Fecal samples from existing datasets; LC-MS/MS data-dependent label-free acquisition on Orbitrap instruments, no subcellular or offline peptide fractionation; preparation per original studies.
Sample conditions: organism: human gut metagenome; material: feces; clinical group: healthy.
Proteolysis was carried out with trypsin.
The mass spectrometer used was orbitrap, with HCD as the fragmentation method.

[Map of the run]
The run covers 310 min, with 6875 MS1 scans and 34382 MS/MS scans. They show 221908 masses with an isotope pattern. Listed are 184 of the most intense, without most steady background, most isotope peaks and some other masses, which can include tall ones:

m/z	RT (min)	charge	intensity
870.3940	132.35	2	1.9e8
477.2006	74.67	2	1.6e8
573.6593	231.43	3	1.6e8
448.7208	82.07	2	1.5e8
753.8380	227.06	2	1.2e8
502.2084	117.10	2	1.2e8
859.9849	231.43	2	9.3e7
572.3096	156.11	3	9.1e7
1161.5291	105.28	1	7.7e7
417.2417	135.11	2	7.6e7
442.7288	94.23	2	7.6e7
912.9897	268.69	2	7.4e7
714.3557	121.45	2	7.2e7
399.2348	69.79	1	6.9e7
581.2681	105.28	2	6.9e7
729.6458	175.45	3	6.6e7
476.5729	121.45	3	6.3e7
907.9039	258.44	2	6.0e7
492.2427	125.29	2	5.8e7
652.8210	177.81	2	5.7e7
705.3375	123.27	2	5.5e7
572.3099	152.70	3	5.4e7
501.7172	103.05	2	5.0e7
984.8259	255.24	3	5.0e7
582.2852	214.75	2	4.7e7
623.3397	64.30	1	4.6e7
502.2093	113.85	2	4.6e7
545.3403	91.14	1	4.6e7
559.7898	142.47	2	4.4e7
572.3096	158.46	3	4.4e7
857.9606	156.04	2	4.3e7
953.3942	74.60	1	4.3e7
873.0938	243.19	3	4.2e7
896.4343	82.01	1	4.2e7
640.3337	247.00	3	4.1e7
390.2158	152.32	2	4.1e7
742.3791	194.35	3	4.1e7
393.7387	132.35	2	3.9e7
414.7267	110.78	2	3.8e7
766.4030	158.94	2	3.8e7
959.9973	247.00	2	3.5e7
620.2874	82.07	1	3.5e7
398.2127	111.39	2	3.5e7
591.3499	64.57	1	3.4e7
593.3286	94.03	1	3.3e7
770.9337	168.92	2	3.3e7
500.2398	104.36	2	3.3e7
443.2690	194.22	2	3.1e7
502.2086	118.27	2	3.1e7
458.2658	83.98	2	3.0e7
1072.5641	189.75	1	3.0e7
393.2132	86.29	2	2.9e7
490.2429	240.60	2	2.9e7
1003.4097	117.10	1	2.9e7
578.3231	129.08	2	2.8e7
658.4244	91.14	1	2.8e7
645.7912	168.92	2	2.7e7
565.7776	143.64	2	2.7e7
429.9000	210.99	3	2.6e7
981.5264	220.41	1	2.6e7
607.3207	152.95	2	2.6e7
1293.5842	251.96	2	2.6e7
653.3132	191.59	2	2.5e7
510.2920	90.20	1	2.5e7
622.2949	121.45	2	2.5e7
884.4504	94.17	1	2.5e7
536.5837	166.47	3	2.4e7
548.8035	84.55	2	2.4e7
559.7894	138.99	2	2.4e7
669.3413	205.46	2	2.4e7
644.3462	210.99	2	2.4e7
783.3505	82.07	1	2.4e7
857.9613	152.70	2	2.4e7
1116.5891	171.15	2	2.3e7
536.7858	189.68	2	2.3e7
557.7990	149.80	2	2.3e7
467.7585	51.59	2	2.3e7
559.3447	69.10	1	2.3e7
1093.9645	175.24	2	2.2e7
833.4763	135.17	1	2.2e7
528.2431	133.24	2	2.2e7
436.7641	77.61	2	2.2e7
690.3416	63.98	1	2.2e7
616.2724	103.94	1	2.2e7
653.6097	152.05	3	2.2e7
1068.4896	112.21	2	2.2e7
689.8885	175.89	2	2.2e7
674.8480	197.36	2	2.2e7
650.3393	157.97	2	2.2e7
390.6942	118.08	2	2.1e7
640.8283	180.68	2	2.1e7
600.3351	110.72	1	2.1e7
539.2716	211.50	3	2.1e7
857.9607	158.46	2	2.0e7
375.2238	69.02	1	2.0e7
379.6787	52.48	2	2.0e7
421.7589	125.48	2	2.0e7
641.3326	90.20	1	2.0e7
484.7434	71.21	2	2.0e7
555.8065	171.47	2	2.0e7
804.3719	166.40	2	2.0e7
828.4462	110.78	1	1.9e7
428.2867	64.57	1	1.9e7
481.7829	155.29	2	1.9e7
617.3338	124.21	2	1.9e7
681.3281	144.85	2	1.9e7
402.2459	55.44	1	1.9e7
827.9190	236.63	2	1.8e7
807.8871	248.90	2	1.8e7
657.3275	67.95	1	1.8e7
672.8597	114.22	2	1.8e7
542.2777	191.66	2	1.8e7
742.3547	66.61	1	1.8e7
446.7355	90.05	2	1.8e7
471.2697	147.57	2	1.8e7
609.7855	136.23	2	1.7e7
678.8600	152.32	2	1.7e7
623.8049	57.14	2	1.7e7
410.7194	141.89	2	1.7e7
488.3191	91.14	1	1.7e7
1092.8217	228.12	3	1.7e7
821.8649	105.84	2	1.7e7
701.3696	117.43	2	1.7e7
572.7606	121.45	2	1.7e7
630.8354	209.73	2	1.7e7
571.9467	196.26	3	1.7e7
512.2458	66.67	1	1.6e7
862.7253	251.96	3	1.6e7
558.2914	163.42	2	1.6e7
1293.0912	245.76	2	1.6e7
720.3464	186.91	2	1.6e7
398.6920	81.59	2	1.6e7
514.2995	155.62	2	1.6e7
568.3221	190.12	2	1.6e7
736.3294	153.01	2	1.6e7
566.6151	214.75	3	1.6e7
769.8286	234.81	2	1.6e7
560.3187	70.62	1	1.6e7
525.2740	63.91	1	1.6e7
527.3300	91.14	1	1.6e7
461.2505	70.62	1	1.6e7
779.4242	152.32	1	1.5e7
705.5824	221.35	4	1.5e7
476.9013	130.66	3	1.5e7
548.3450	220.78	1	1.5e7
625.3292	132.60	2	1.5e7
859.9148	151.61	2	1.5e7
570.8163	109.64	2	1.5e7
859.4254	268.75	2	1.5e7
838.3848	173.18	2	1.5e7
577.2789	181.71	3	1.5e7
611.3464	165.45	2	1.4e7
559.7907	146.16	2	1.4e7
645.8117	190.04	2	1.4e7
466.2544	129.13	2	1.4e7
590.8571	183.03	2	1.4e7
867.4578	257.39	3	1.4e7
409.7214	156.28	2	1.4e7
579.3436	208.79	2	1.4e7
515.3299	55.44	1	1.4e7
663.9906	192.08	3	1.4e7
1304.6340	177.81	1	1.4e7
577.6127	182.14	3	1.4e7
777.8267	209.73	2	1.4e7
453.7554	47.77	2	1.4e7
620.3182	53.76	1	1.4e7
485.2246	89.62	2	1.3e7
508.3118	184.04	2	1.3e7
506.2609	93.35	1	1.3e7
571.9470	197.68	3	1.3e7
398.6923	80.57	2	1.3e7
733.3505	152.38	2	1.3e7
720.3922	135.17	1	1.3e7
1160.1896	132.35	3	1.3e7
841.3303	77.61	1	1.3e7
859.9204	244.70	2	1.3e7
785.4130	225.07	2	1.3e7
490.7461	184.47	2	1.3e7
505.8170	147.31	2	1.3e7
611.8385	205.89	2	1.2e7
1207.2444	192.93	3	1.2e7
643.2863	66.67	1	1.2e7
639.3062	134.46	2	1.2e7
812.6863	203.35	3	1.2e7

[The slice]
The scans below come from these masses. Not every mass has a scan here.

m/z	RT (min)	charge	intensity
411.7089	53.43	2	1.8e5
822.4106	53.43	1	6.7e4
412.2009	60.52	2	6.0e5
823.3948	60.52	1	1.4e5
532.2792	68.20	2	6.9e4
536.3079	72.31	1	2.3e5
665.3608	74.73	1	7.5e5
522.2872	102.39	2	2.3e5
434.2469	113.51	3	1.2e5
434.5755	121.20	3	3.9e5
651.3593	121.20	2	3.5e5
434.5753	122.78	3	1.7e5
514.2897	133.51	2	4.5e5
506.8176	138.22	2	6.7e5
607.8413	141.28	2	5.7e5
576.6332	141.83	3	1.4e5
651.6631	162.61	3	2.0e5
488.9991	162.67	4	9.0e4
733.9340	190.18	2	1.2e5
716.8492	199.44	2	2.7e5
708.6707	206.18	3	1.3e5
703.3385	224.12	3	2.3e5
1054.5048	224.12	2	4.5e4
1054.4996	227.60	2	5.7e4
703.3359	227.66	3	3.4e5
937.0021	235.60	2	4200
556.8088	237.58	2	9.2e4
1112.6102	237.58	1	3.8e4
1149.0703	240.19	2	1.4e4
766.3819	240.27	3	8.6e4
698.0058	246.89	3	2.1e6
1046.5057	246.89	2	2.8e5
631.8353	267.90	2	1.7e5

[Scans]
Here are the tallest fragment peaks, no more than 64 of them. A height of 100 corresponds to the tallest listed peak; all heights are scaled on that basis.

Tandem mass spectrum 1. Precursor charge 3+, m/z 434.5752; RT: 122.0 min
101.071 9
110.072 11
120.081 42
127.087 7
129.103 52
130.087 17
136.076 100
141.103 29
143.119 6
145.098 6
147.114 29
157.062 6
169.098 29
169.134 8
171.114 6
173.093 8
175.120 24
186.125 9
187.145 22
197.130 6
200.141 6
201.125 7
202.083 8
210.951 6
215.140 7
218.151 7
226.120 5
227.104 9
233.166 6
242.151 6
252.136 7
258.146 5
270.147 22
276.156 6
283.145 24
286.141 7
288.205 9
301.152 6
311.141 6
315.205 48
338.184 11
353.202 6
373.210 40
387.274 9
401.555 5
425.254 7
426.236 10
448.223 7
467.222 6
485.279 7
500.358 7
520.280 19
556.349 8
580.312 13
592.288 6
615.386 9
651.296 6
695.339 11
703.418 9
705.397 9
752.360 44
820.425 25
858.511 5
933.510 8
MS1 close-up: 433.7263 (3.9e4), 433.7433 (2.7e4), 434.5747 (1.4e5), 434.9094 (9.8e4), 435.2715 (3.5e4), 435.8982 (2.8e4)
Hits:
1. VPATIN(+0.98)GKFPEK, firm, 99%
Peak identities: 147.114 is y1, 276.156 is y2, 373.210 is y3, 520.280 is y4, 705.397 is y6, 353.202 is y6^2, 820.425 is y7, 933.510 is y8, 401.555 is y11^3, 197.130 is b2, 129.103 is y1-H2O, 130.087 is y1-NH3, 258.146 is y2-H2O, 169.134 is a2, 252.136 is PAT-H2O internal, 270.147 is PAT internal, 286.141 is IN(+0.98)G internal, 301.152 is N(+0.98)GK internal, 448.223 is N(+0.98)GKF internal, 120.081 is imm. F

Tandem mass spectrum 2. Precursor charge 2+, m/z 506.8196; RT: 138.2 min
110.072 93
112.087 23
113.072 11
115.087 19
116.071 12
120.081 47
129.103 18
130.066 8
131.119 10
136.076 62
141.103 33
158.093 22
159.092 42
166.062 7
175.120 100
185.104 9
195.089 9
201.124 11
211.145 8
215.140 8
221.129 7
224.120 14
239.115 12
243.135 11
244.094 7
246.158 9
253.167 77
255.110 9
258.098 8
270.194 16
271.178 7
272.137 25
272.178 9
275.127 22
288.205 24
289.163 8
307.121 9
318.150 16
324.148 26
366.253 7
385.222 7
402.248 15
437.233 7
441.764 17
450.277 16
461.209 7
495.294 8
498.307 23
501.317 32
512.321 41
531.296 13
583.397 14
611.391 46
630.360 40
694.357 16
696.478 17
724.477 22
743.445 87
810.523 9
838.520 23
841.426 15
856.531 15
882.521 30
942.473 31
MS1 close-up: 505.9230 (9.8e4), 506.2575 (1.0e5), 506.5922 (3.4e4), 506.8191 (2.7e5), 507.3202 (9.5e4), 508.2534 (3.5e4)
Hits:
1. LRLEVLNR, firm, 99%
Peak identities: 175.120 is y1, 289.163 is y2, 402.248 is y3, 501.317 is y4, 630.360 is y5, 743.445 is y6, 450.277 is y7^2, 270.194 is b2, 512.321 is b4, 611.391 is b5, 724.477 is b6, 838.520 is b7, 158.093 is y1-NH3, 272.137 is y2-NH3, 385.222 is y3-NH3, 882.521 is y7-NH3, 441.764 is y7-NH3^2, 253.167 is b2-NH3, 366.253 is b3-NH3, 495.294 is b4-NH3, 583.397 is a5, 696.478 is a6, 810.523 is a7, 498.307 is prec-NH3^2, 215.140 is LE-CO internal, 243.135 is LE internal, 112.087 is imm. R-NH3

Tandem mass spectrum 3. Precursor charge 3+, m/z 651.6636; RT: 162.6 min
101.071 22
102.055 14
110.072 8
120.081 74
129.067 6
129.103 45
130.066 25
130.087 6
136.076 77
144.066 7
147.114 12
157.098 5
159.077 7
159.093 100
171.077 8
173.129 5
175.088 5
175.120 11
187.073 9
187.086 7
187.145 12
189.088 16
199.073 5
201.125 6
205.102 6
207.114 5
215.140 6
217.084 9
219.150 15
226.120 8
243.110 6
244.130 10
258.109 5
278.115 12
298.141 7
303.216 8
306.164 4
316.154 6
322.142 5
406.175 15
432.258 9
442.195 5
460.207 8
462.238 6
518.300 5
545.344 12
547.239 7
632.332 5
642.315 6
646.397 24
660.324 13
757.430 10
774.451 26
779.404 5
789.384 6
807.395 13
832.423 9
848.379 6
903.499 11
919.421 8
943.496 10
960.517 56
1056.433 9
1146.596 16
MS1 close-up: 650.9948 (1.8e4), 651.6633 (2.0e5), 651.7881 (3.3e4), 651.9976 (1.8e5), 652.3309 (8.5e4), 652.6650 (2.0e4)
Hits:
1. TDKDSLFWGEQTIERK, firm, 99%
Peak identities: 147.114 is y1, 303.216 is y2, 432.258 is y3, 545.344 is y4, 646.397 is y5, 774.451 is y6, 903.499 is y7, 960.517 is y8, 1146.596 is y9, 217.084 is b2, 460.207 is b4, 547.239 is b5, 660.324 is b6, 807.395 is b7, 129.103 is y1-H2O, 130.087 is y1-NH3, 757.430 is y6-NH3, 943.496 is y8-NH3, 199.073 is b2-H2O, 442.195 is b4-H2O, 642.315 is b6-H2O, 789.384 is b7-H2O, 189.088 is a2, 632.332 is a6, 159.077 is GE-CO internal, 173.129 is SL-CO internal, 187.073 is GE internal, 187.145 is TI-CO internal, 201.125 is SL internal, 215.140 is TI internal, 244.130 is DK internal, 258.109 is EQ internal, 298.141 is DSL-H2O internal, 316.154 is DSL internal, 101.071 is imm. Q, 102.055 is imm. E, 120.081 is imm. F, 159.093 is imm. W

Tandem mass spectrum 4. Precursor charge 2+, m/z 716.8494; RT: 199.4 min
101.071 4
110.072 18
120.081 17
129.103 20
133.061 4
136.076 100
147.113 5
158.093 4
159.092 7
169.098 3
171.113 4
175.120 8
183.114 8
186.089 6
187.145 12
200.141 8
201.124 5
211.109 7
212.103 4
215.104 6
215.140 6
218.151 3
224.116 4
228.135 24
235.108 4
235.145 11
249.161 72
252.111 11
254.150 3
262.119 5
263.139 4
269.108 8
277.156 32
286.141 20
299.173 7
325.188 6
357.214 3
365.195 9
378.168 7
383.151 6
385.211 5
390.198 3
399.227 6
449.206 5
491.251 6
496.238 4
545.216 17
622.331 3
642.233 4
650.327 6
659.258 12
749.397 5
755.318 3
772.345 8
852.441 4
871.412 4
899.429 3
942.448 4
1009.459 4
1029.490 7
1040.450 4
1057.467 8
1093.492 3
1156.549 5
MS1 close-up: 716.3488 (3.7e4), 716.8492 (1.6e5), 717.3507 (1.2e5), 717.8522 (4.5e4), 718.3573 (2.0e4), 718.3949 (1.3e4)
Hits:
1. IYVDAVINHMSGN, firm, 99%
Peak identities: 133.061 is y1, 545.216 is y5, 659.258 is y6, 772.345 is y7, 871.412 is y8, 942.448 is y9, 1057.467 is y10, 1156.549 is y11, 277.156 is b2, 491.251 is b4, 642.233 is y6-NH3, 755.318 is y7-NH3, 1040.450 is y10-NH3, 249.161 is a2, 171.113 is AV internal, 200.141 is IN-CO internal, 215.104 is VD internal, 224.116 is NH-CO internal, 228.135 is IN internal, 235.145 is YV-CO internal, 252.111 is NH internal, 263.139 is YV internal, 269.108 is HM internal, 286.141 is VDA internal, 365.195 is INH internal, 378.168 is YVD internal, 383.151 is NHM internal, 385.211 is VDAV internal, 399.227 is DAVI internal, 449.206 is YVDA internal, 496.238 is INHM internal, 110.072 is imm. H, 136.076 is imm. Y

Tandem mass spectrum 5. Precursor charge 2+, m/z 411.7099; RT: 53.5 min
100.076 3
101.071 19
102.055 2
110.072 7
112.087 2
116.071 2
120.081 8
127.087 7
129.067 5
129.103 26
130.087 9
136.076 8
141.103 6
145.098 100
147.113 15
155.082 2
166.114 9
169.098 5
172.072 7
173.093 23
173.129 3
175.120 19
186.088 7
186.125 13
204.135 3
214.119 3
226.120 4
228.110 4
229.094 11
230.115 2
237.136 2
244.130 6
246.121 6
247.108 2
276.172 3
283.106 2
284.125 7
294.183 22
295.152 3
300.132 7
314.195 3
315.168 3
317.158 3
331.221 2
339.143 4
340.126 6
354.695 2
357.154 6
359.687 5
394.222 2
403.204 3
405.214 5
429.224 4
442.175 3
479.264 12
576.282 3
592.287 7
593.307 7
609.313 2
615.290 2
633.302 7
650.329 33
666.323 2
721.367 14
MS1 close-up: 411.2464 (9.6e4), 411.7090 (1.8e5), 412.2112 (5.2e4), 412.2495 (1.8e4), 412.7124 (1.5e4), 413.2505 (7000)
Hits:
1. TAGNGQFK, firm, 99%
Peak identities: 147.113 is y1, 294.183 is y2, 479.264 is y4, 593.307 is y5, 650.329 is y6, 721.367 is y7, 173.093 is b2, 230.115 is b3, 129.103 is y1-H2O, 130.087 is y1-NH3, 276.172 is y2-H2O, 405.214 is y3-NH3, 576.282 is y5-NH3, 633.302 is y6-NH3, 317.158 is y6-NH3^2, 155.082 is b2-H2O, 145.098 is a2, 129.067 is AG internal, 172.072 is GN internal, 186.088 is GQ internal, 229.094 is GNG internal, 300.132 is NGQ internal, 357.154 is GNGQ internal, 101.071 is imm. Q, 120.081 is imm. F

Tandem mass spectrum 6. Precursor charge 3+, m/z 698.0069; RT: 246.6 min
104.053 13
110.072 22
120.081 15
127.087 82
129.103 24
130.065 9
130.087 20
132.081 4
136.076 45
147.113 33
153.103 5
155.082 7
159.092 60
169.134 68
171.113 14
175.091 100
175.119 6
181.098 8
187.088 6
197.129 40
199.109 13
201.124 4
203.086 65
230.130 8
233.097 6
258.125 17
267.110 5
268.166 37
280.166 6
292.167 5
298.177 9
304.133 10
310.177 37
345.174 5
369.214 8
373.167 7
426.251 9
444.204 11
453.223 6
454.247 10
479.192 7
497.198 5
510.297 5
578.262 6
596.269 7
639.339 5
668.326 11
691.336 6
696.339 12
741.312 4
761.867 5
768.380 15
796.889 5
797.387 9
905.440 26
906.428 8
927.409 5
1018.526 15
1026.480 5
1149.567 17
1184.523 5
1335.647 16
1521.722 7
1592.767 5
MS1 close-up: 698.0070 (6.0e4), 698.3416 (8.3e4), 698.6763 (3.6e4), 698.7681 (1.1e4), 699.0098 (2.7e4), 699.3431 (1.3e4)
Hits:
1. AMTPVAWWMLHEETVYK, firm, 99%
Peak identities: 147.113 is y1, 310.177 is y2, 510.297 is y4, 639.339 is y5, 768.380 is y6, 905.440 is y7, 453.223 is y7^2, 1018.526 is y8, 1149.567 is y9, 1335.647 is y10, 668.326 is y10^2, 1521.722 is y11, 1592.767 is y12, 796.889 is y12^2, 203.086 is b2, 304.133 is b3, 129.103 is y1-H2O, 130.087 is y1-NH3, 292.167 is y2-H2O, 175.091 is a2, 169.134 is PV-CO internal, 171.113 is VA internal, 181.098 is TP-H2O internal, 197.129 is PV internal, 199.109 is TP internal, 201.124 is TV internal, 230.130 is AW-CO internal, 233.097 is MT internal, 258.125 is AW internal, 267.110 is HE internal, 268.166 is PVA internal, 280.166 is TPV-H2O internal, 298.177 is TPV internal, 345.174 is WW-CO internal, 369.214 is TPVA internal, 373.167 is WW internal, 444.204 is AWW internal, 454.247 is PVAW internal, 497.198 is HEET internal, 104.053 is imm. M, 110.072 is imm. H, 136.076 is imm. Y, 159.092 is imm. W, 797.387 is y12^2+i

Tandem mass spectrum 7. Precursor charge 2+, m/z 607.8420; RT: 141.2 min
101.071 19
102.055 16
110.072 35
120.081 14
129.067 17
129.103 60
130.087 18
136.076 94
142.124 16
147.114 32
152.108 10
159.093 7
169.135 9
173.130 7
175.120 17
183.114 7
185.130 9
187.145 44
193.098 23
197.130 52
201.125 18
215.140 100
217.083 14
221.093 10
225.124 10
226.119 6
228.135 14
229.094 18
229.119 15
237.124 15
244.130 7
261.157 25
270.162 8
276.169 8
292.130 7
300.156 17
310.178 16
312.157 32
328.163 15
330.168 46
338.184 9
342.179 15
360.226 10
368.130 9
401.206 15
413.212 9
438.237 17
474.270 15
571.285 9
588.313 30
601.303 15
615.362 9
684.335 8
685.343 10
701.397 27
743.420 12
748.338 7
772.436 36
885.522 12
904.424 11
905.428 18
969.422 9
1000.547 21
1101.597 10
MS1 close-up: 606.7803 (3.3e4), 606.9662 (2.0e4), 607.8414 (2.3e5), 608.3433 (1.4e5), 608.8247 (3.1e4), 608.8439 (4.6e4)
Hits:
1. LTDLAINNVNK, tentative, 50%
2. LTDLALNNVNK, tentative, 50%
The I/L forms fit the peaks equally well.
Peak identities (first sequence): 147.114 is y1, 261.157 is y2, 360.226 is y3, 474.270 is y4, 588.313 is y5, 701.397 is y6, 772.436 is y7, 885.522 is y8, 1000.547 is y9, 1101.597 is y10, 215.140 is b2, 330.168 is b3, 129.103 is y1-H2O, 130.087 is y1-NH3, 244.130 is y2-NH3, 571.285 is y5-NH3, 197.130 is b2-H2O, 312.157 is b3-H2O, 187.145 is a2, 185.130 is LA internal, 201.125 is DL-CO internal, 217.083 is TD internal, 228.135 is IN internal, 229.094 is NN internal, 229.119 is DL internal, 300.156 is DLA internal, 328.163 is NNV internal, 342.179 is INN internal, 401.206 is TDLA internal

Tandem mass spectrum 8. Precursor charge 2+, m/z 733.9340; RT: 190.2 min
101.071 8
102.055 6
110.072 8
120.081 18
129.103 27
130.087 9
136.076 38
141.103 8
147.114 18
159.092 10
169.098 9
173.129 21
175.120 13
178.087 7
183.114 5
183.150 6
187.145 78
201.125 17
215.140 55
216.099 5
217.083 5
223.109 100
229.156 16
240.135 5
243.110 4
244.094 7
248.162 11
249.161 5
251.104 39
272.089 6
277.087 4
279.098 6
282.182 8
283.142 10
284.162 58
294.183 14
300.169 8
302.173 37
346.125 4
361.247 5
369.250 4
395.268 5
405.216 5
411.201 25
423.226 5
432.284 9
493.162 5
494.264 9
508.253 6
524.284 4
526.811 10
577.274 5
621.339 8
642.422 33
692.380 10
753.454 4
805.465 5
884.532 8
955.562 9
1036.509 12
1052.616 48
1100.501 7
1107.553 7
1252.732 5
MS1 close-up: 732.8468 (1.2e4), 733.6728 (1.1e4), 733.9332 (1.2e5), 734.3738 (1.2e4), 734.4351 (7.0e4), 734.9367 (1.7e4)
Hits:
1. TLSLPANQPIALTK, firm, 99%
Peak identities: 147.114 is y1, 248.162 is y2, 361.247 is y3, 432.284 is y4, 642.422 is y6, 884.532 is y8, 955.562 is y9, 1052.616 is y10, 526.811 is y10^2, 1252.732 is y12, 215.140 is b2, 302.173 is b3, 129.103 is y1-H2O, 130.087 is y1-NH3, 753.454 is y7-NH3, 284.162 is b3-H2O, 187.145 is a2, 141.103 is PA-CO internal, 169.098 is PA internal, 173.129 is LS-CO internal, 183.114 is LS-H2O internal, 201.125 is LS internal, 243.110 is NQ internal, 282.182 is LPA internal, 283.142 is PAN internal, 395.268 is PIAL internal, 411.201 is PANQ internal, 508.253 is PANQP internal, 621.339 is PANQPI internal, 101.071 is imm. Q

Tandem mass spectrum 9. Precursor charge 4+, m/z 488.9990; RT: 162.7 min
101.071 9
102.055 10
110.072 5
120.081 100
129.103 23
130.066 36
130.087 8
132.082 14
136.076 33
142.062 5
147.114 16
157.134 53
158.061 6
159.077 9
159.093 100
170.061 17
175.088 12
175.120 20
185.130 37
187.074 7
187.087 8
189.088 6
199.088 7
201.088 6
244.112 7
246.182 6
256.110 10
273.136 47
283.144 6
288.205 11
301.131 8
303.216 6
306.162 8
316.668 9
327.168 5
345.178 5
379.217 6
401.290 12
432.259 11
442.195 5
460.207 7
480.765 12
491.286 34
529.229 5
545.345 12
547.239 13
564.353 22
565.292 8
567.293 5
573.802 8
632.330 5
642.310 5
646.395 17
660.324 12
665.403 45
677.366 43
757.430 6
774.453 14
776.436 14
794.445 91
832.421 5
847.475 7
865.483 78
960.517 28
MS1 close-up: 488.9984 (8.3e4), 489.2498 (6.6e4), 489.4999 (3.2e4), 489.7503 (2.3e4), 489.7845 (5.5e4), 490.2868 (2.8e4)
Same neutral mass as scan 3, in a different charge state and at about the same time. The peaks in common include that scan's b6, y1, y2, y3, y4, y5, y6 and y8.
Hits:
1. TDKDSLFWGEQTIERK, firm, 99%
Peak identities: 147.114 is y1, 303.216 is y2, 432.259 is y3, 545.345 is y4, 646.395 is y5, 774.453 is y6, 960.517 is y8, 480.765 is y8^2, 573.802 is y9^2, 345.178 is b3, 460.207 is b4, 547.239 is b5, 660.324 is b6, 129.103 is y1-H2O, 130.087 is y1-NH3, 757.430 is y6-NH3, 379.217 is y6-NH3^2, 565.292 is y9-NH3^2, 327.168 is b3-H2O, 442.195 is b4-H2O, 529.229 is b5-H2O, 642.310 is b6-H2O, 189.088 is a2, 632.330 is a6, 101.071 is imm. Q, 102.055 is imm. E, 120.081 is imm. F, 159.093 is imm. W

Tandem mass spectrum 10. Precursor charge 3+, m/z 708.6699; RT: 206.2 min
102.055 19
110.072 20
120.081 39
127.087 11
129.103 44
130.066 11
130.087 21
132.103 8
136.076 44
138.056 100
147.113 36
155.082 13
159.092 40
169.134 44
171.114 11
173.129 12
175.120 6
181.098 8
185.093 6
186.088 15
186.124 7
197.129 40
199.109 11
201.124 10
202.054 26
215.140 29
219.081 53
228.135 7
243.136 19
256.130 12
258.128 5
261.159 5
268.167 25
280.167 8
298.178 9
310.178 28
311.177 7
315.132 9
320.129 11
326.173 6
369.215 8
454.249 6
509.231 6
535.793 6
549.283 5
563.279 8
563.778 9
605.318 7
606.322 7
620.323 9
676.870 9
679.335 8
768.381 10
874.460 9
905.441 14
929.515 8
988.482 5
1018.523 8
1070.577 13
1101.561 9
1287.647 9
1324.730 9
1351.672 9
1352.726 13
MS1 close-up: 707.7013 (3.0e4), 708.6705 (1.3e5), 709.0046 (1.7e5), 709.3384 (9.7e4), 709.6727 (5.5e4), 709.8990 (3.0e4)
Relative to scan 6, this peptide measures about 31.99 Da heavier. The peaks in common include that scan's y1, y2, y6, y7 and y8.
Hits:
1. AM(+15.99)TPVAWWM(+15.99)LHEETVYK, good, 90%
Peak identities: 147.113 is y1, 310.178 is y2, 768.381 is y6, 905.441 is y7, 1018.523 is y8, 219.081 is b2, 320.129 is b3, 129.103 is y1-H2O, 130.087 is y1-NH3, 1101.561 is y9-CH4SO, 1287.647 is y10-CH4SO, 155.082 is b2-CH4SO, 256.130 is b3-CH4SO, 268.167 is PVA internal, 280.167 is TPV-H2O internal, 298.178 is TPV internal, 369.215 is TPVA internal, 454.249 is PVAW internal, 102.055 is imm. E, 110.072 is imm. H, 136.076 is imm. Y, 159.092 is imm. W

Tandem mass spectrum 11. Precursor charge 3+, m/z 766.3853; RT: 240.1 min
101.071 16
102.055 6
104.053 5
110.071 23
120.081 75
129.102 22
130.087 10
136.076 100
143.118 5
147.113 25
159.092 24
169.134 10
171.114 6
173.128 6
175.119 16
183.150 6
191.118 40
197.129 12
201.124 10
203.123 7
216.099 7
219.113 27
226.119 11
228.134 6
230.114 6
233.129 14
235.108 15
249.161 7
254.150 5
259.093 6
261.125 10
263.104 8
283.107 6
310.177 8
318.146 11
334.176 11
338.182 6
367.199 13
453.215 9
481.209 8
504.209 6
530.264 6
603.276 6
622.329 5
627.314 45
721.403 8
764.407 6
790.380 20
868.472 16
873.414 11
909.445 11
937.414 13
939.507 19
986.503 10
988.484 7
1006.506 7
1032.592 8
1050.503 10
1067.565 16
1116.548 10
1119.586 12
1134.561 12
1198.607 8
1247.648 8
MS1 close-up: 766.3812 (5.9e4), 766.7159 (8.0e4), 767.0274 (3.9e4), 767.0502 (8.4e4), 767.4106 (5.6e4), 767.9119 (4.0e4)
Hits:
1. AFISIHSYSQLLM(+15.99)YPYGYK, firm, 99%
Peak identities: 147.113 is y1, 310.177 is y2, 367.199 is y3, 530.264 is y4, 627.314 is y5, 790.380 is y6, 937.414 is y7, 1050.503 is y8, 219.113 is b2, 1006.506 is b9, 1134.561 is b10, 1247.648 is b11, 129.102 is y1-H2O, 130.087 is y1-NH3, 873.414 is y7-CH4SO, 986.503 is y8-CH4SO, 988.484 is b9-H2O, 1116.548 is b10-H2O, 191.118 is a2, 173.128 is IS-CO internal, 201.124 is IS internal, 216.099 is SQ internal, 233.129 is YP-CO internal, 261.125 is YP internal, 318.146 is PYG internal, 338.182 is SIH internal, 481.209 is YPYG internal, 101.071 is imm. Q, 104.053 is imm. M, 110.071 is imm. H, 120.081 is imm. F, 136.076 is imm. Y

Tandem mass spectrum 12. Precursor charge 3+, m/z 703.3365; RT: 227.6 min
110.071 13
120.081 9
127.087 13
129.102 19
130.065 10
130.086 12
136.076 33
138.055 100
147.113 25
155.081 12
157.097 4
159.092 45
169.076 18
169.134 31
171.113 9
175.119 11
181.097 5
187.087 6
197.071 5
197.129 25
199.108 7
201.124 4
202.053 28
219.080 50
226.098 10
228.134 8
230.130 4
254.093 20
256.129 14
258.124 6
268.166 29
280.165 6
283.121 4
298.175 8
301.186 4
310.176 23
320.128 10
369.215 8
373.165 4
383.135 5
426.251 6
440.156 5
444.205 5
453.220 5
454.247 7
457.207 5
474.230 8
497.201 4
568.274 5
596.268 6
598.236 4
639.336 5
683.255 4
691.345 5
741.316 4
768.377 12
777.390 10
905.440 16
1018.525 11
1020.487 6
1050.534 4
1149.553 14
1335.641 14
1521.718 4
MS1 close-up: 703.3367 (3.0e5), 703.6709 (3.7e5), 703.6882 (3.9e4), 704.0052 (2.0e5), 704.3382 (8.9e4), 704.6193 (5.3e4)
Relative to scan 10, the neutral mass is about 16.00 Da lighter. The peaks in common include scan 10's b2, b3, y1, y2, y6, y7 and y8.
Hits:
1. AM(+15.99)TPVAWWMLHEETVYK, firm, 99%
Peak identities: 147.113 is y1, 310.176 is y2, 639.336 is y5, 768.377 is y6, 905.440 is y7, 453.220 is y7^2, 1018.525 is y8, 1149.553 is y9, 1335.641 is y10, 1521.718 is y11, 219.080 is b2, 320.128 is b3, 129.102 is y1-H2O, 130.086 is y1-NH3, 155.081 is b2-CH4SO, 256.129 is b3-CH4SO, 268.166 is PVA internal, 280.165 is TPV-H2O internal, 298.175 is TPV internal, 369.215 is TPVA internal, 444.205 is AWW internal, 454.247 is PVAW internal, 497.201 is HEET internal, 568.274 is WMLH internal, 110.071 is imm. H, 136.076 is imm. Y, 159.092 is imm. W

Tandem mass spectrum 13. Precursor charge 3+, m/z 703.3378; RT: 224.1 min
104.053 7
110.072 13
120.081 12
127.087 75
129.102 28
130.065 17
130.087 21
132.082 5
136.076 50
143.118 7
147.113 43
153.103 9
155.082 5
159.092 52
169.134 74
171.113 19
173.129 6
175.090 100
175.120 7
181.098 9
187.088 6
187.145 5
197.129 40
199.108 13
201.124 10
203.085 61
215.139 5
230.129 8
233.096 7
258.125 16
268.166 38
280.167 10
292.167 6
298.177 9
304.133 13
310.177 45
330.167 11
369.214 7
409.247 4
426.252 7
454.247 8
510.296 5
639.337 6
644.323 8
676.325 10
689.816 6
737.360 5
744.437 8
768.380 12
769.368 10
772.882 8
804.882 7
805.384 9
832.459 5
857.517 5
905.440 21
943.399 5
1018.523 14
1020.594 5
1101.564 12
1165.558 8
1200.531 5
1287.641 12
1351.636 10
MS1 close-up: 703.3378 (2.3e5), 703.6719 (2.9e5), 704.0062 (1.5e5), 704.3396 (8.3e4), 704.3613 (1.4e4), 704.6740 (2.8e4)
The same precursor as scan 12, but 3 min earlier. A modification may sit on another residue here, which would move the fragments between the two sites. Recurring here: scan 12's y1, y2, y5, y6, y7 and y8.
Hits:
1. AMTPVAWWM(+15.99)LHEETVYK, firm, 99%
Peak identities: 147.113 is y1, 310.177 is y2, 409.247 is y3, 510.296 is y4, 639.337 is y5, 768.380 is y6, 905.440 is y7, 1018.523 is y8, 1165.558 is y9, 1351.636 is y10, 676.325 is y10^2, 769.368 is y11^2, 804.882 is y12^2, 203.085 is b2, 304.133 is b3, 129.102 is y1-H2O, 130.087 is y1-NH3, 292.167 is y2-H2O, 1101.564 is y9-CH4SO, 1287.641 is y10-CH4SO, 644.323 is y10-CH4SO^2, 737.360 is y11-CH4SO^2, 772.882 is y12-CH4SO^2, 175.090 is a2, 143.118 is VA-CO internal, 169.134 is PV-CO internal, 171.113 is VA internal, 173.129 is TV-CO internal, 181.098 is TP-H2O internal, 197.129 is PV internal, 199.108 is TP internal, 201.124 is TV internal, 230.129 is AW-CO internal, 233.096 is MT internal, 258.125 is AW internal, 268.166 is PVA internal, 280.167 is TPV-H2O internal, 298.177 is TPV internal, 330.167 is ETV internal, 369.214 is TPVA internal, 454.247 is PVAW internal, 104.053 is imm. M, 110.072 is imm. H, 136.076 is imm. Y, 159.092 is imm. W, 805.384 is y12^2+i

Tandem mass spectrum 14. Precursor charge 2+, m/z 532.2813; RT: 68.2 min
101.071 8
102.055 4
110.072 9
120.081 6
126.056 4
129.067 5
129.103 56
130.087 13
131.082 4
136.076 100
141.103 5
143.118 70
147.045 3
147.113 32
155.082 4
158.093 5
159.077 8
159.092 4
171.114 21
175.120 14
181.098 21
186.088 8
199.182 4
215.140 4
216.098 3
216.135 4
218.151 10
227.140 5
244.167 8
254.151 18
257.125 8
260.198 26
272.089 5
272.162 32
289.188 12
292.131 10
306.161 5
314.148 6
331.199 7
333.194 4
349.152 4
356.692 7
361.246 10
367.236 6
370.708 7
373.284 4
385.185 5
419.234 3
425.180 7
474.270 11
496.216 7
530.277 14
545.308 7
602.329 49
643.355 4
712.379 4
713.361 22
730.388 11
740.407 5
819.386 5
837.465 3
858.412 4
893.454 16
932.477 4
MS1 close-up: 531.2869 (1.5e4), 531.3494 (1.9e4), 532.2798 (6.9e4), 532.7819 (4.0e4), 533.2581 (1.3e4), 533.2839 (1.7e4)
Hits:
1. AVYQGAGQAAK, firm, 99%
Peak identities: 147.113 is y1, 218.151 is y2, 289.188 is y3, 474.270 is y5, 545.308 is y6, 602.329 is y7, 730.388 is y8, 893.454 is y9, 171.114 is b2, 129.103 is y1-H2O, 130.087 is y1-NH3, 272.162 is y3-NH3, 713.361 is y8-NH3, 143.118 is a2, 129.067 is GA internal, 158.093 is QG-CO internal, 186.088 is QG internal, 257.125 is QGA internal, 292.131 is YQ internal, 314.148 is QGAG internal, 349.152 is YQG internal, 101.071 is imm. Q, 136.076 is imm. Y

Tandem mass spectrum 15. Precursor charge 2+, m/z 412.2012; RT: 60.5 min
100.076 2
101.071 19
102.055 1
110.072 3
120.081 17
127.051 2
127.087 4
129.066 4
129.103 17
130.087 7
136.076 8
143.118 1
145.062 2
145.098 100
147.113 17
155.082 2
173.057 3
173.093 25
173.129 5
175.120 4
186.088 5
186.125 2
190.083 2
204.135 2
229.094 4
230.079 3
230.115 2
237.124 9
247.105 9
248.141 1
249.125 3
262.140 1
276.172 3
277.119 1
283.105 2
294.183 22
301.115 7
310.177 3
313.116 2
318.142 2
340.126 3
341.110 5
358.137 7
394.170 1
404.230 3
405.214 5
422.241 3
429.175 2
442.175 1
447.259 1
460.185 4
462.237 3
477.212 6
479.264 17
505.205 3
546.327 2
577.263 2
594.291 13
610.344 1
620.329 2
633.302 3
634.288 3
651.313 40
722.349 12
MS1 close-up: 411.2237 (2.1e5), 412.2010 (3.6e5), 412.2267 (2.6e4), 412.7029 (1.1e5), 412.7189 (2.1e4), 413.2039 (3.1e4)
Relative to scan 5, this peptide measures about 0.98 Da heavier. Recurring here: scan 5's b2, b3, y1, y2 and y4. Moved by the same mass: scan 5's y5 to 594.291, y6 to 651.313, y7 to 722.349.
Hits:
1. TAGN(+0.98)GQFK, firm, 99%
Peak identities: 147.113 is y1, 294.183 is y2, 422.241 is y3, 479.264 is y4, 594.291 is y5, 651.313 is y6, 722.349 is y7, 173.093 is b2, 230.115 is b3, 129.103 is y1-H2O, 130.087 is y1-NH3, 276.172 is y2-H2O, 404.230 is y3-H2O, 405.214 is y3-NH3, 462.237 is y4-NH3, 577.263 is y5-NH3, 634.288 is y6-NH3, 155.082 is b2-H2O, 145.098 is a2, 129.066 is AG internal, 145.062 is GN(+0.98)-CO internal, 173.057 is GN(+0.98) internal, 186.088 is GQ internal, 230.079 is GN(+0.98)G internal, 301.115 is N(+0.98)GQ internal, 358.137 is GN(+0.98)GQ internal, 101.071 is imm. Q, 120.081 is imm. F

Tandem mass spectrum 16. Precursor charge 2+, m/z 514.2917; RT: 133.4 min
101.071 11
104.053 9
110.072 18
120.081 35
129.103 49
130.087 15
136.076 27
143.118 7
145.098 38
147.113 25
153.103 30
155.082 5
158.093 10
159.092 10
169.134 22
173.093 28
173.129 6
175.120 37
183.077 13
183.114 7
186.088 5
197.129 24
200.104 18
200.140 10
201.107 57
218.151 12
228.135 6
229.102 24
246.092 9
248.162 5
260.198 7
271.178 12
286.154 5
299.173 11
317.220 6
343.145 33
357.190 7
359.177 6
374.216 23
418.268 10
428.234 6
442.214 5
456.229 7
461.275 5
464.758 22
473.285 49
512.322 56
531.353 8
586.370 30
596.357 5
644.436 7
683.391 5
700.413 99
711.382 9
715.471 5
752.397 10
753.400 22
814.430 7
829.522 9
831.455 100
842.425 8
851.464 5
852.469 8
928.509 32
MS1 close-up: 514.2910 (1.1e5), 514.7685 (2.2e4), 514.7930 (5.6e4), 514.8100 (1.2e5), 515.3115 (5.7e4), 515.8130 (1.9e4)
Hits:
1. VPMNIVAQR, firm, 99%
Peak identities: 175.120 is y1, 374.216 is y3, 473.285 is y4, 586.370 is y5, 700.413 is y6, 831.455 is y7, 928.509 is y8, 464.758 is y8^2, 197.129 is b2, 442.214 is b4, 158.093 is y1-NH3, 286.154 is y2-NH3, 357.190 is y3-NH3, 683.391 is y6-NH3, 814.430 is y7-NH3, 169.134 is a2, 200.104 is AQ internal, 200.140 is NI-CO internal, 201.107 is PM-CO internal, 228.135 is NI internal, 229.102 is PM internal, 246.092 is MN internal, 299.173 is VAQ internal, 343.145 is PMN internal, 359.177 is MNI internal, 456.229 is PMNI internal, 101.071 is imm. Q, 104.053 is imm. M

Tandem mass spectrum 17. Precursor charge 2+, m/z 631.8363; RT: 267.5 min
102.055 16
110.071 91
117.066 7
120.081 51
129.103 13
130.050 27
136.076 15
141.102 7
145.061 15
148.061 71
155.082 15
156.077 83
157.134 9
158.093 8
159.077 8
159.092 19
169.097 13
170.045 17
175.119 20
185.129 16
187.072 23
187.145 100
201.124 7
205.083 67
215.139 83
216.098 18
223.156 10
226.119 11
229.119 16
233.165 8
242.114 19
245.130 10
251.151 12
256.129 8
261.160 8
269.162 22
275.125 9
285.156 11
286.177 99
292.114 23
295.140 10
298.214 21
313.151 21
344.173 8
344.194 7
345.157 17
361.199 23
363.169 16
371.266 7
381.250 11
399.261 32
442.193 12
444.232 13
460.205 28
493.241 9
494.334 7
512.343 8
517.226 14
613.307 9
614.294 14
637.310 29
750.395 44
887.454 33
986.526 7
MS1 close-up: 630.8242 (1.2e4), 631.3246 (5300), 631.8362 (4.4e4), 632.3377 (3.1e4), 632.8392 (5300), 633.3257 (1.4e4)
Hits:
1. TLALLFSGPASGE, firm, 99%
Peak identities: 148.061 is y1, 205.083 is y2, 292.114 is y3, 460.205 is y5, 517.226 is y6, 215.139 is b2, 286.177 is b3, 399.261 is b4, 512.343 is b5, 130.050 is y1-H2O, 187.072 is y2-H2O, 442.193 is y5-H2O, 381.250 is b4-H2O, 494.334 is b5-H2O, 187.145 is a2, 371.266 is a4, 117.066 is SG-CO internal, 141.102 is PA-CO internal, 145.061 is SG internal, 155.082 is GP internal, 157.134 is LA-CO internal, 159.077 is AS internal, 169.097 is PA internal, 185.129 is LA internal, 216.098 is ASG internal, 226.119 is GPA internal, 233.165 is LF-CO internal, 242.114 is SGP internal, 256.129 is PAS internal, 261.160 is LF internal, 298.214 is LAL internal, 313.151 is SGPA internal, 102.055 is imm. E, 120.081 is imm. F

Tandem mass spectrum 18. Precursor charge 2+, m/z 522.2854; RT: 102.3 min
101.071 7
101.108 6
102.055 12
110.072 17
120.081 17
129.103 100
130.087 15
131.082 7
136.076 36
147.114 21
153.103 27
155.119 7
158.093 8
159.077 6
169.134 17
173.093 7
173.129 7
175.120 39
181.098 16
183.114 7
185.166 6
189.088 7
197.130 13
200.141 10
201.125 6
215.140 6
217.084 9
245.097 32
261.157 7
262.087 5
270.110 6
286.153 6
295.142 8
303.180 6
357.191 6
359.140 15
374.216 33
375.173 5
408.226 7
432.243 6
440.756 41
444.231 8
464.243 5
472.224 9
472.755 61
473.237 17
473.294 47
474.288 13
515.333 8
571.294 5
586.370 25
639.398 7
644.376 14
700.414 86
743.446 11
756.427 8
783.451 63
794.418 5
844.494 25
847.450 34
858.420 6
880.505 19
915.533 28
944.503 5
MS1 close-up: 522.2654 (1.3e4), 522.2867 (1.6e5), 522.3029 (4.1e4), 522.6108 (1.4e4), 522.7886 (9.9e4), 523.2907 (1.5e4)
Compared with scan 16, this peptide measures about 15.99 Da heavier. Shared peaks include scan 16's b2, y1, y3, y5 and y6. Moved by the same mass, divided by the ion's charge: scan 16's y7 to 847.450, y8 to 944.503, y8^2 to 472.755.
Hits:
1. VPM(+15.99)NIVAQR, firm, 99%
Peak identities: 175.120 is y1, 303.180 is y2, 374.216 is y3, 586.370 is y5, 700.414 is y6, 847.450 is y7, 944.503 is y8, 472.755 is y8^2, 197.130 is b2, 571.294 is b5, 158.093 is y1-NH3, 286.153 is y2-NH3, 357.191 is y3-NH3, 783.451 is y7-CH4SO, 880.505 is y8-CH4SO, 440.756 is y8-CH4SO^2, 464.243 is y8-NH3^2, 169.134 is a2, 359.140 is PM(+15.99)N internal, 375.173 is M(+15.99)NI internal, 472.224 is PM(+15.99)NI internal, 101.071 is imm. Q
Likely co-fragmented peptide: KATVELLNR [z=2] - 200.141 is b2, 515.333 is y4, 644.376 is y5, 743.446 is y6, 844.494 is y7, 915.533 is y8

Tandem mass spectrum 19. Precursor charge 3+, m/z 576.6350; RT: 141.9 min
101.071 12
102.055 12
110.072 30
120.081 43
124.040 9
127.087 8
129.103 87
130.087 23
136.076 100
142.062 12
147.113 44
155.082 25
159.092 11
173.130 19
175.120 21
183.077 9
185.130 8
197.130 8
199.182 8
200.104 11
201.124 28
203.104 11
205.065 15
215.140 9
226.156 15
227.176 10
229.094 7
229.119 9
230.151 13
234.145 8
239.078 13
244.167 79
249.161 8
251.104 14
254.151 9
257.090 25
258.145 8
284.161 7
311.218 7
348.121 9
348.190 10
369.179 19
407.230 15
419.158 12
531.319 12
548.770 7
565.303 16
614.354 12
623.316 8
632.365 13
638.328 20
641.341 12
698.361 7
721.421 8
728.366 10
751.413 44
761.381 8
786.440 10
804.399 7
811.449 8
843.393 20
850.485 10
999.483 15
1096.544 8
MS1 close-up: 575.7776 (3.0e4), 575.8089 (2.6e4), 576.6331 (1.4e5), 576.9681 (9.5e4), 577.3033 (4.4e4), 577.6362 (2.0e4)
Hits:
1. NKTALTPGVDYSAYPK isolated at M+3, fair, 65%
2. N(+0.98)KTALTPGVDYSAYPK isolated at M+2, speculative, 35%
A deamidated peptide is hard to tell from a heavier isotope of the unmodified one.
Peak identities (first sequence): 147.113 is y1, 244.167 is y2, 407.230 is y3, 565.303 is y5, 728.366 is y6, 843.393 is y7, 999.483 is y9, 1096.544 is y10, 548.770 is y10^2, 129.103 is y1-H2O, 130.087 is y1-NH3, 226.156 is y2-H2O, 254.151 is PGV internal, 369.179 is PGVD internal, 136.076 is imm. Y

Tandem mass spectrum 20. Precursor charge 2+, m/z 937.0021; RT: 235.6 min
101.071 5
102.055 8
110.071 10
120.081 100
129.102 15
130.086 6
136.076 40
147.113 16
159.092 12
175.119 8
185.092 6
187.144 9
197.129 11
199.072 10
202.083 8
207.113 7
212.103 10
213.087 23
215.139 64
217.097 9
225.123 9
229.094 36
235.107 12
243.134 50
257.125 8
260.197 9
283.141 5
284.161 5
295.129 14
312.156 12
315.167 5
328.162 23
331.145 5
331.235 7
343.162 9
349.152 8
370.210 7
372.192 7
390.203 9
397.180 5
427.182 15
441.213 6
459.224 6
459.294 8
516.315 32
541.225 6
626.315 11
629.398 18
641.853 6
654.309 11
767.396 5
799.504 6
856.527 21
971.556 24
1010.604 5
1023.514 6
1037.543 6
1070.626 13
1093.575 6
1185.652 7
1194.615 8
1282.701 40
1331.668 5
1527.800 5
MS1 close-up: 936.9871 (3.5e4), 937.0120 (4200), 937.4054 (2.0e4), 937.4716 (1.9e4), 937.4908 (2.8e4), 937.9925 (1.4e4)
Hits:
1. ELFSNPDVDGGLIGGAALK, good, 90%
Peak identities: 147.113 is y1, 260.197 is y2, 331.235 is y3, 459.294 is y5, 516.315 is y6, 629.398 is y7, 799.504 is y9, 856.527 is y10, 971.556 is y11, 1070.626 is y12, 1185.652 is y13, 1282.701 is y14, 641.853 is y14^2, 243.134 is b2, 390.203 is b3, 129.102 is y1-H2O, 130.086 is y1-NH3, 225.123 is b2-H2O, 372.192 is b3-H2O, 459.224 is b4-H2O, 102.055 is a1, 215.139 is a2, 185.092 is PD-CO internal, 202.083 is SN internal, 207.113 is FS-CO internal, 212.103 is NP internal, 213.087 is PD internal, 217.097 is FS-H2O internal, 235.107 is FS internal, 257.125 is GGAA internal, 312.156 is PDV internal, 343.162 is DGGL internal, 349.152 is FSN internal, 427.182 is PDVD internal, 541.225 is PDVDGG internal, 120.081 is imm. F

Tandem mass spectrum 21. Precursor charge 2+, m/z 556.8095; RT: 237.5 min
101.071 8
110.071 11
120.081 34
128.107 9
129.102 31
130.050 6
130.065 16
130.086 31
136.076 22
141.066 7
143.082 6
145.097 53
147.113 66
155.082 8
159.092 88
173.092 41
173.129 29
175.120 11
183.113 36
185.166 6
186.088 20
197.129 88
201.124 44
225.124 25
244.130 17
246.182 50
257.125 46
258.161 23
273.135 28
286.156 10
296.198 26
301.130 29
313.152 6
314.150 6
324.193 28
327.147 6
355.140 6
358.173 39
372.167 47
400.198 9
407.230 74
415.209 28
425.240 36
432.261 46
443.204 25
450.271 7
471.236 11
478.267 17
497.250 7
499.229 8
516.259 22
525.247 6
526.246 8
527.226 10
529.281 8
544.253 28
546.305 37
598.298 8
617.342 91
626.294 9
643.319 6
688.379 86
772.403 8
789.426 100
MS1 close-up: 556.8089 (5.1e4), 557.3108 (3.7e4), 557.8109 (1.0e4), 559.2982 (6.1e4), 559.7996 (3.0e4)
Hits:
1. (-17.03)-QLVTAANWVK, firm, 99%
Peak identities: 147.113 is y1, 246.182 is y2, 432.261 is y3, 546.305 is y4, 617.342 is y5, 688.379 is y6, 789.426 is y7, 225.124 is b2, 324.193 is b3, 425.240 is b4, 129.102 is y1-H2O, 130.086 is y1-NH3, 529.281 is y4-NH3, 772.403 is y7-NH3, 407.230 is b4-H2O, 478.267 is b5-H2O, 197.129 is a2, 296.198 is a3, 143.082 is AA internal, 145.097 is TA-CO internal, 155.082 is TA-H2O internal, 173.092 is TA internal, 173.129 is VT-CO internal, 183.113 is VT-H2O internal, 186.088 is AN internal, 201.124 is VT internal, 244.130 is TAA internal, 257.125 is AAN internal, 258.161 is WV-CO internal, 273.135 is NW-CO internal, 286.156 is WV internal, 301.130 is NW internal, 358.173 is TAAN internal, 372.167 is ANW internal, 400.198 is NWV internal, 443.204 is AANW internal, 471.236 is ANWV internal, 101.071 is imm. Q, 159.092 is imm. W

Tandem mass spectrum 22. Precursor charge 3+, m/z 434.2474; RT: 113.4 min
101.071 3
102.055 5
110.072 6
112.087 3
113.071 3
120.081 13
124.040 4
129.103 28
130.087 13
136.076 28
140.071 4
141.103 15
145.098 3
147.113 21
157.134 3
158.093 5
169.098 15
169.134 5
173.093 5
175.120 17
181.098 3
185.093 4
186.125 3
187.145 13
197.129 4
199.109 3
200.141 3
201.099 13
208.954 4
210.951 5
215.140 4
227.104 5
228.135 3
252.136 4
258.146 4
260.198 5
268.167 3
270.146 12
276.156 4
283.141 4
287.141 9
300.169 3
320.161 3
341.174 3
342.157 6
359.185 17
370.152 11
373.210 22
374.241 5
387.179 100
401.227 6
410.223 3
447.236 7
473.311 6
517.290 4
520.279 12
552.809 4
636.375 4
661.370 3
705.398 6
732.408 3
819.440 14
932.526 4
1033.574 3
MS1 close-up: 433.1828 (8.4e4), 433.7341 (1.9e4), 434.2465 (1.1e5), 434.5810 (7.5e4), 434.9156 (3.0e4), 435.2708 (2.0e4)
Relative to scan 1, this peptide measures about 0.98 Da lighter. The peaks in common include that scan's b2, y1, y2, y3, y4 and y6. Shifted by that mass, divided by the ion's charge: that scan's y7 to 819.440, y8 to 932.526, y11^3 to 401.227.
Hits:
1. VPATINGKFPEK, firm, 99%
Peak identities: 147.113 is y1, 276.156 is y2, 373.210 is y3, 520.279 is y4, 705.398 is y6, 819.440 is y7, 410.223 is y7^2, 932.526 is y8, 1033.574 is y9, 517.290 is y9^2, 552.809 is y10^2, 401.227 is y11^3, 197.129 is b2, 268.167 is b3, 129.103 is y1-H2O, 130.087 is y1-NH3, 258.146 is y2-H2O, 169.134 is a2, 252.136 is PAT-H2O internal, 270.146 is PAT internal, 300.169 is NGK internal, 447.236 is NGKF internal, 102.055 is imm. E, 120.081 is imm. F

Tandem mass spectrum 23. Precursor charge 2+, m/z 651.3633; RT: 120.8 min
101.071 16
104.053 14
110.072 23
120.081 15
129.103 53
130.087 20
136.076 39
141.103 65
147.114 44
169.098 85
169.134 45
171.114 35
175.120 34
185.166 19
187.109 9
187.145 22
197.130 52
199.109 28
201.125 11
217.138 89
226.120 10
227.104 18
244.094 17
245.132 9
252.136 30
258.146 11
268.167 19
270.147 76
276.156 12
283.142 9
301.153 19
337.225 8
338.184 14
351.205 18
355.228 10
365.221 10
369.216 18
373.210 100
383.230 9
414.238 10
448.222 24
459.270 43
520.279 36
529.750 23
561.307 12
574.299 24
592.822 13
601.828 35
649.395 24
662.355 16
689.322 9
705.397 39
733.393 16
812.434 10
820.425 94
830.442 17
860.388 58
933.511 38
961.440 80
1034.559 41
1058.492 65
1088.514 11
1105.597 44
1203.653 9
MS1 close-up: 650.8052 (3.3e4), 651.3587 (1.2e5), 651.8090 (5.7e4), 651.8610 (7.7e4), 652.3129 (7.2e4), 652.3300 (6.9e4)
The same neutral mass as scan 1, in a different charge state. The peaks in common include that scan's b2, y1, y2, y3, y4, y6, y7 and y8.
Hits:
1. VPATIN(+0.98)GKFPEK, firm, 99%
Peak identities: 147.114 is y1, 276.156 is y2, 373.210 is y3, 520.279 is y4, 705.397 is y6, 820.425 is y7, 933.511 is y8, 1034.559 is y9, 1105.597 is y10, 601.828 is y11^2, 197.130 is b2, 268.167 is b3, 369.216 is b4, 129.103 is y1-H2O, 130.087 is y1-NH3, 258.146 is y2-H2O, 592.822 is y11-H2O^2, 351.205 is b4-H2O, 169.134 is a2, 252.136 is PAT-H2O internal, 270.147 is PAT internal, 301.153 is N(+0.98)GK internal, 383.230 is PATI internal, 414.238 is IN(+0.98)GK internal, 448.222 is N(+0.98)GKF internal, 120.081 is imm. F

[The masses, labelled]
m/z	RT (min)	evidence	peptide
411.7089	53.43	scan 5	TAGNGQFK
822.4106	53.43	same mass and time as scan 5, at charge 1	TAGNGQFK
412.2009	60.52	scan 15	TAGN(+0.98)GQFK
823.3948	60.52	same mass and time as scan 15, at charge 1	TAGN(+0.98)GQFK
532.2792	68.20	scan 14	AVYQGAGQAAK
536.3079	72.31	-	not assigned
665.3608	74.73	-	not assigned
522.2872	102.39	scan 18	VPM(+15.99)NIVAQR
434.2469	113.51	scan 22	VPATINGKFPEK
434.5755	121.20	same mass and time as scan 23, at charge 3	VPATIN(+0.98)GKFPEK
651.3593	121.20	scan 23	VPATIN(+0.98)GKFPEK
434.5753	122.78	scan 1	VPATIN(+0.98)GKFPEK
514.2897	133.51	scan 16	VPMNIVAQR
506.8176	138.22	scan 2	LRLEVLNR
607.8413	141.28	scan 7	LTDLAINNVNK (I or L uncertain)
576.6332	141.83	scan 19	NKTALTPGVDYSAYPK isolated at M+3 (uncertain)
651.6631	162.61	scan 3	TDKDSLFWGEQTIERK
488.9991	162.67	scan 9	TDKDSLFWGEQTIERK
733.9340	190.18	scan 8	TLSLPANQPIALTK
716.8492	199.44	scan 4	IYVDAVINHMSGN
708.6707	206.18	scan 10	AM(+15.99)TPVAWWM(+15.99)LHEETVYK
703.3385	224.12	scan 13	AMTPVAWWM(+15.99)LHEETVYK
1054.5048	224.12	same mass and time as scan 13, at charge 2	AMTPVAWWM(+15.99)LHEETVYK
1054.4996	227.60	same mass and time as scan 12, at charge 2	AM(+15.99)TPVAWWMLHEETVYK
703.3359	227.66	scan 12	AM(+15.99)TPVAWWMLHEETVYK
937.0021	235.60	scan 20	ELFSNPDVDGGLIGGAALK
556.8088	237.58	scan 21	(-17.03)-QLVTAANWVK
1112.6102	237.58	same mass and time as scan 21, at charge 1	(-17.03)-QLVTAANWVK
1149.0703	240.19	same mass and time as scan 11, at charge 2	AFISIHSYSQLLM(+15.99)YPYGYK
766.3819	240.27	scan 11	AFISIHSYSQLLM(+15.99)YPYGYK
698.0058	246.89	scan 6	AMTPVAWWMLHEETVYK
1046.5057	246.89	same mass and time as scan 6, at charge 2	AMTPVAWWMLHEETVYK
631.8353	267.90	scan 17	TLALLFSGPASGE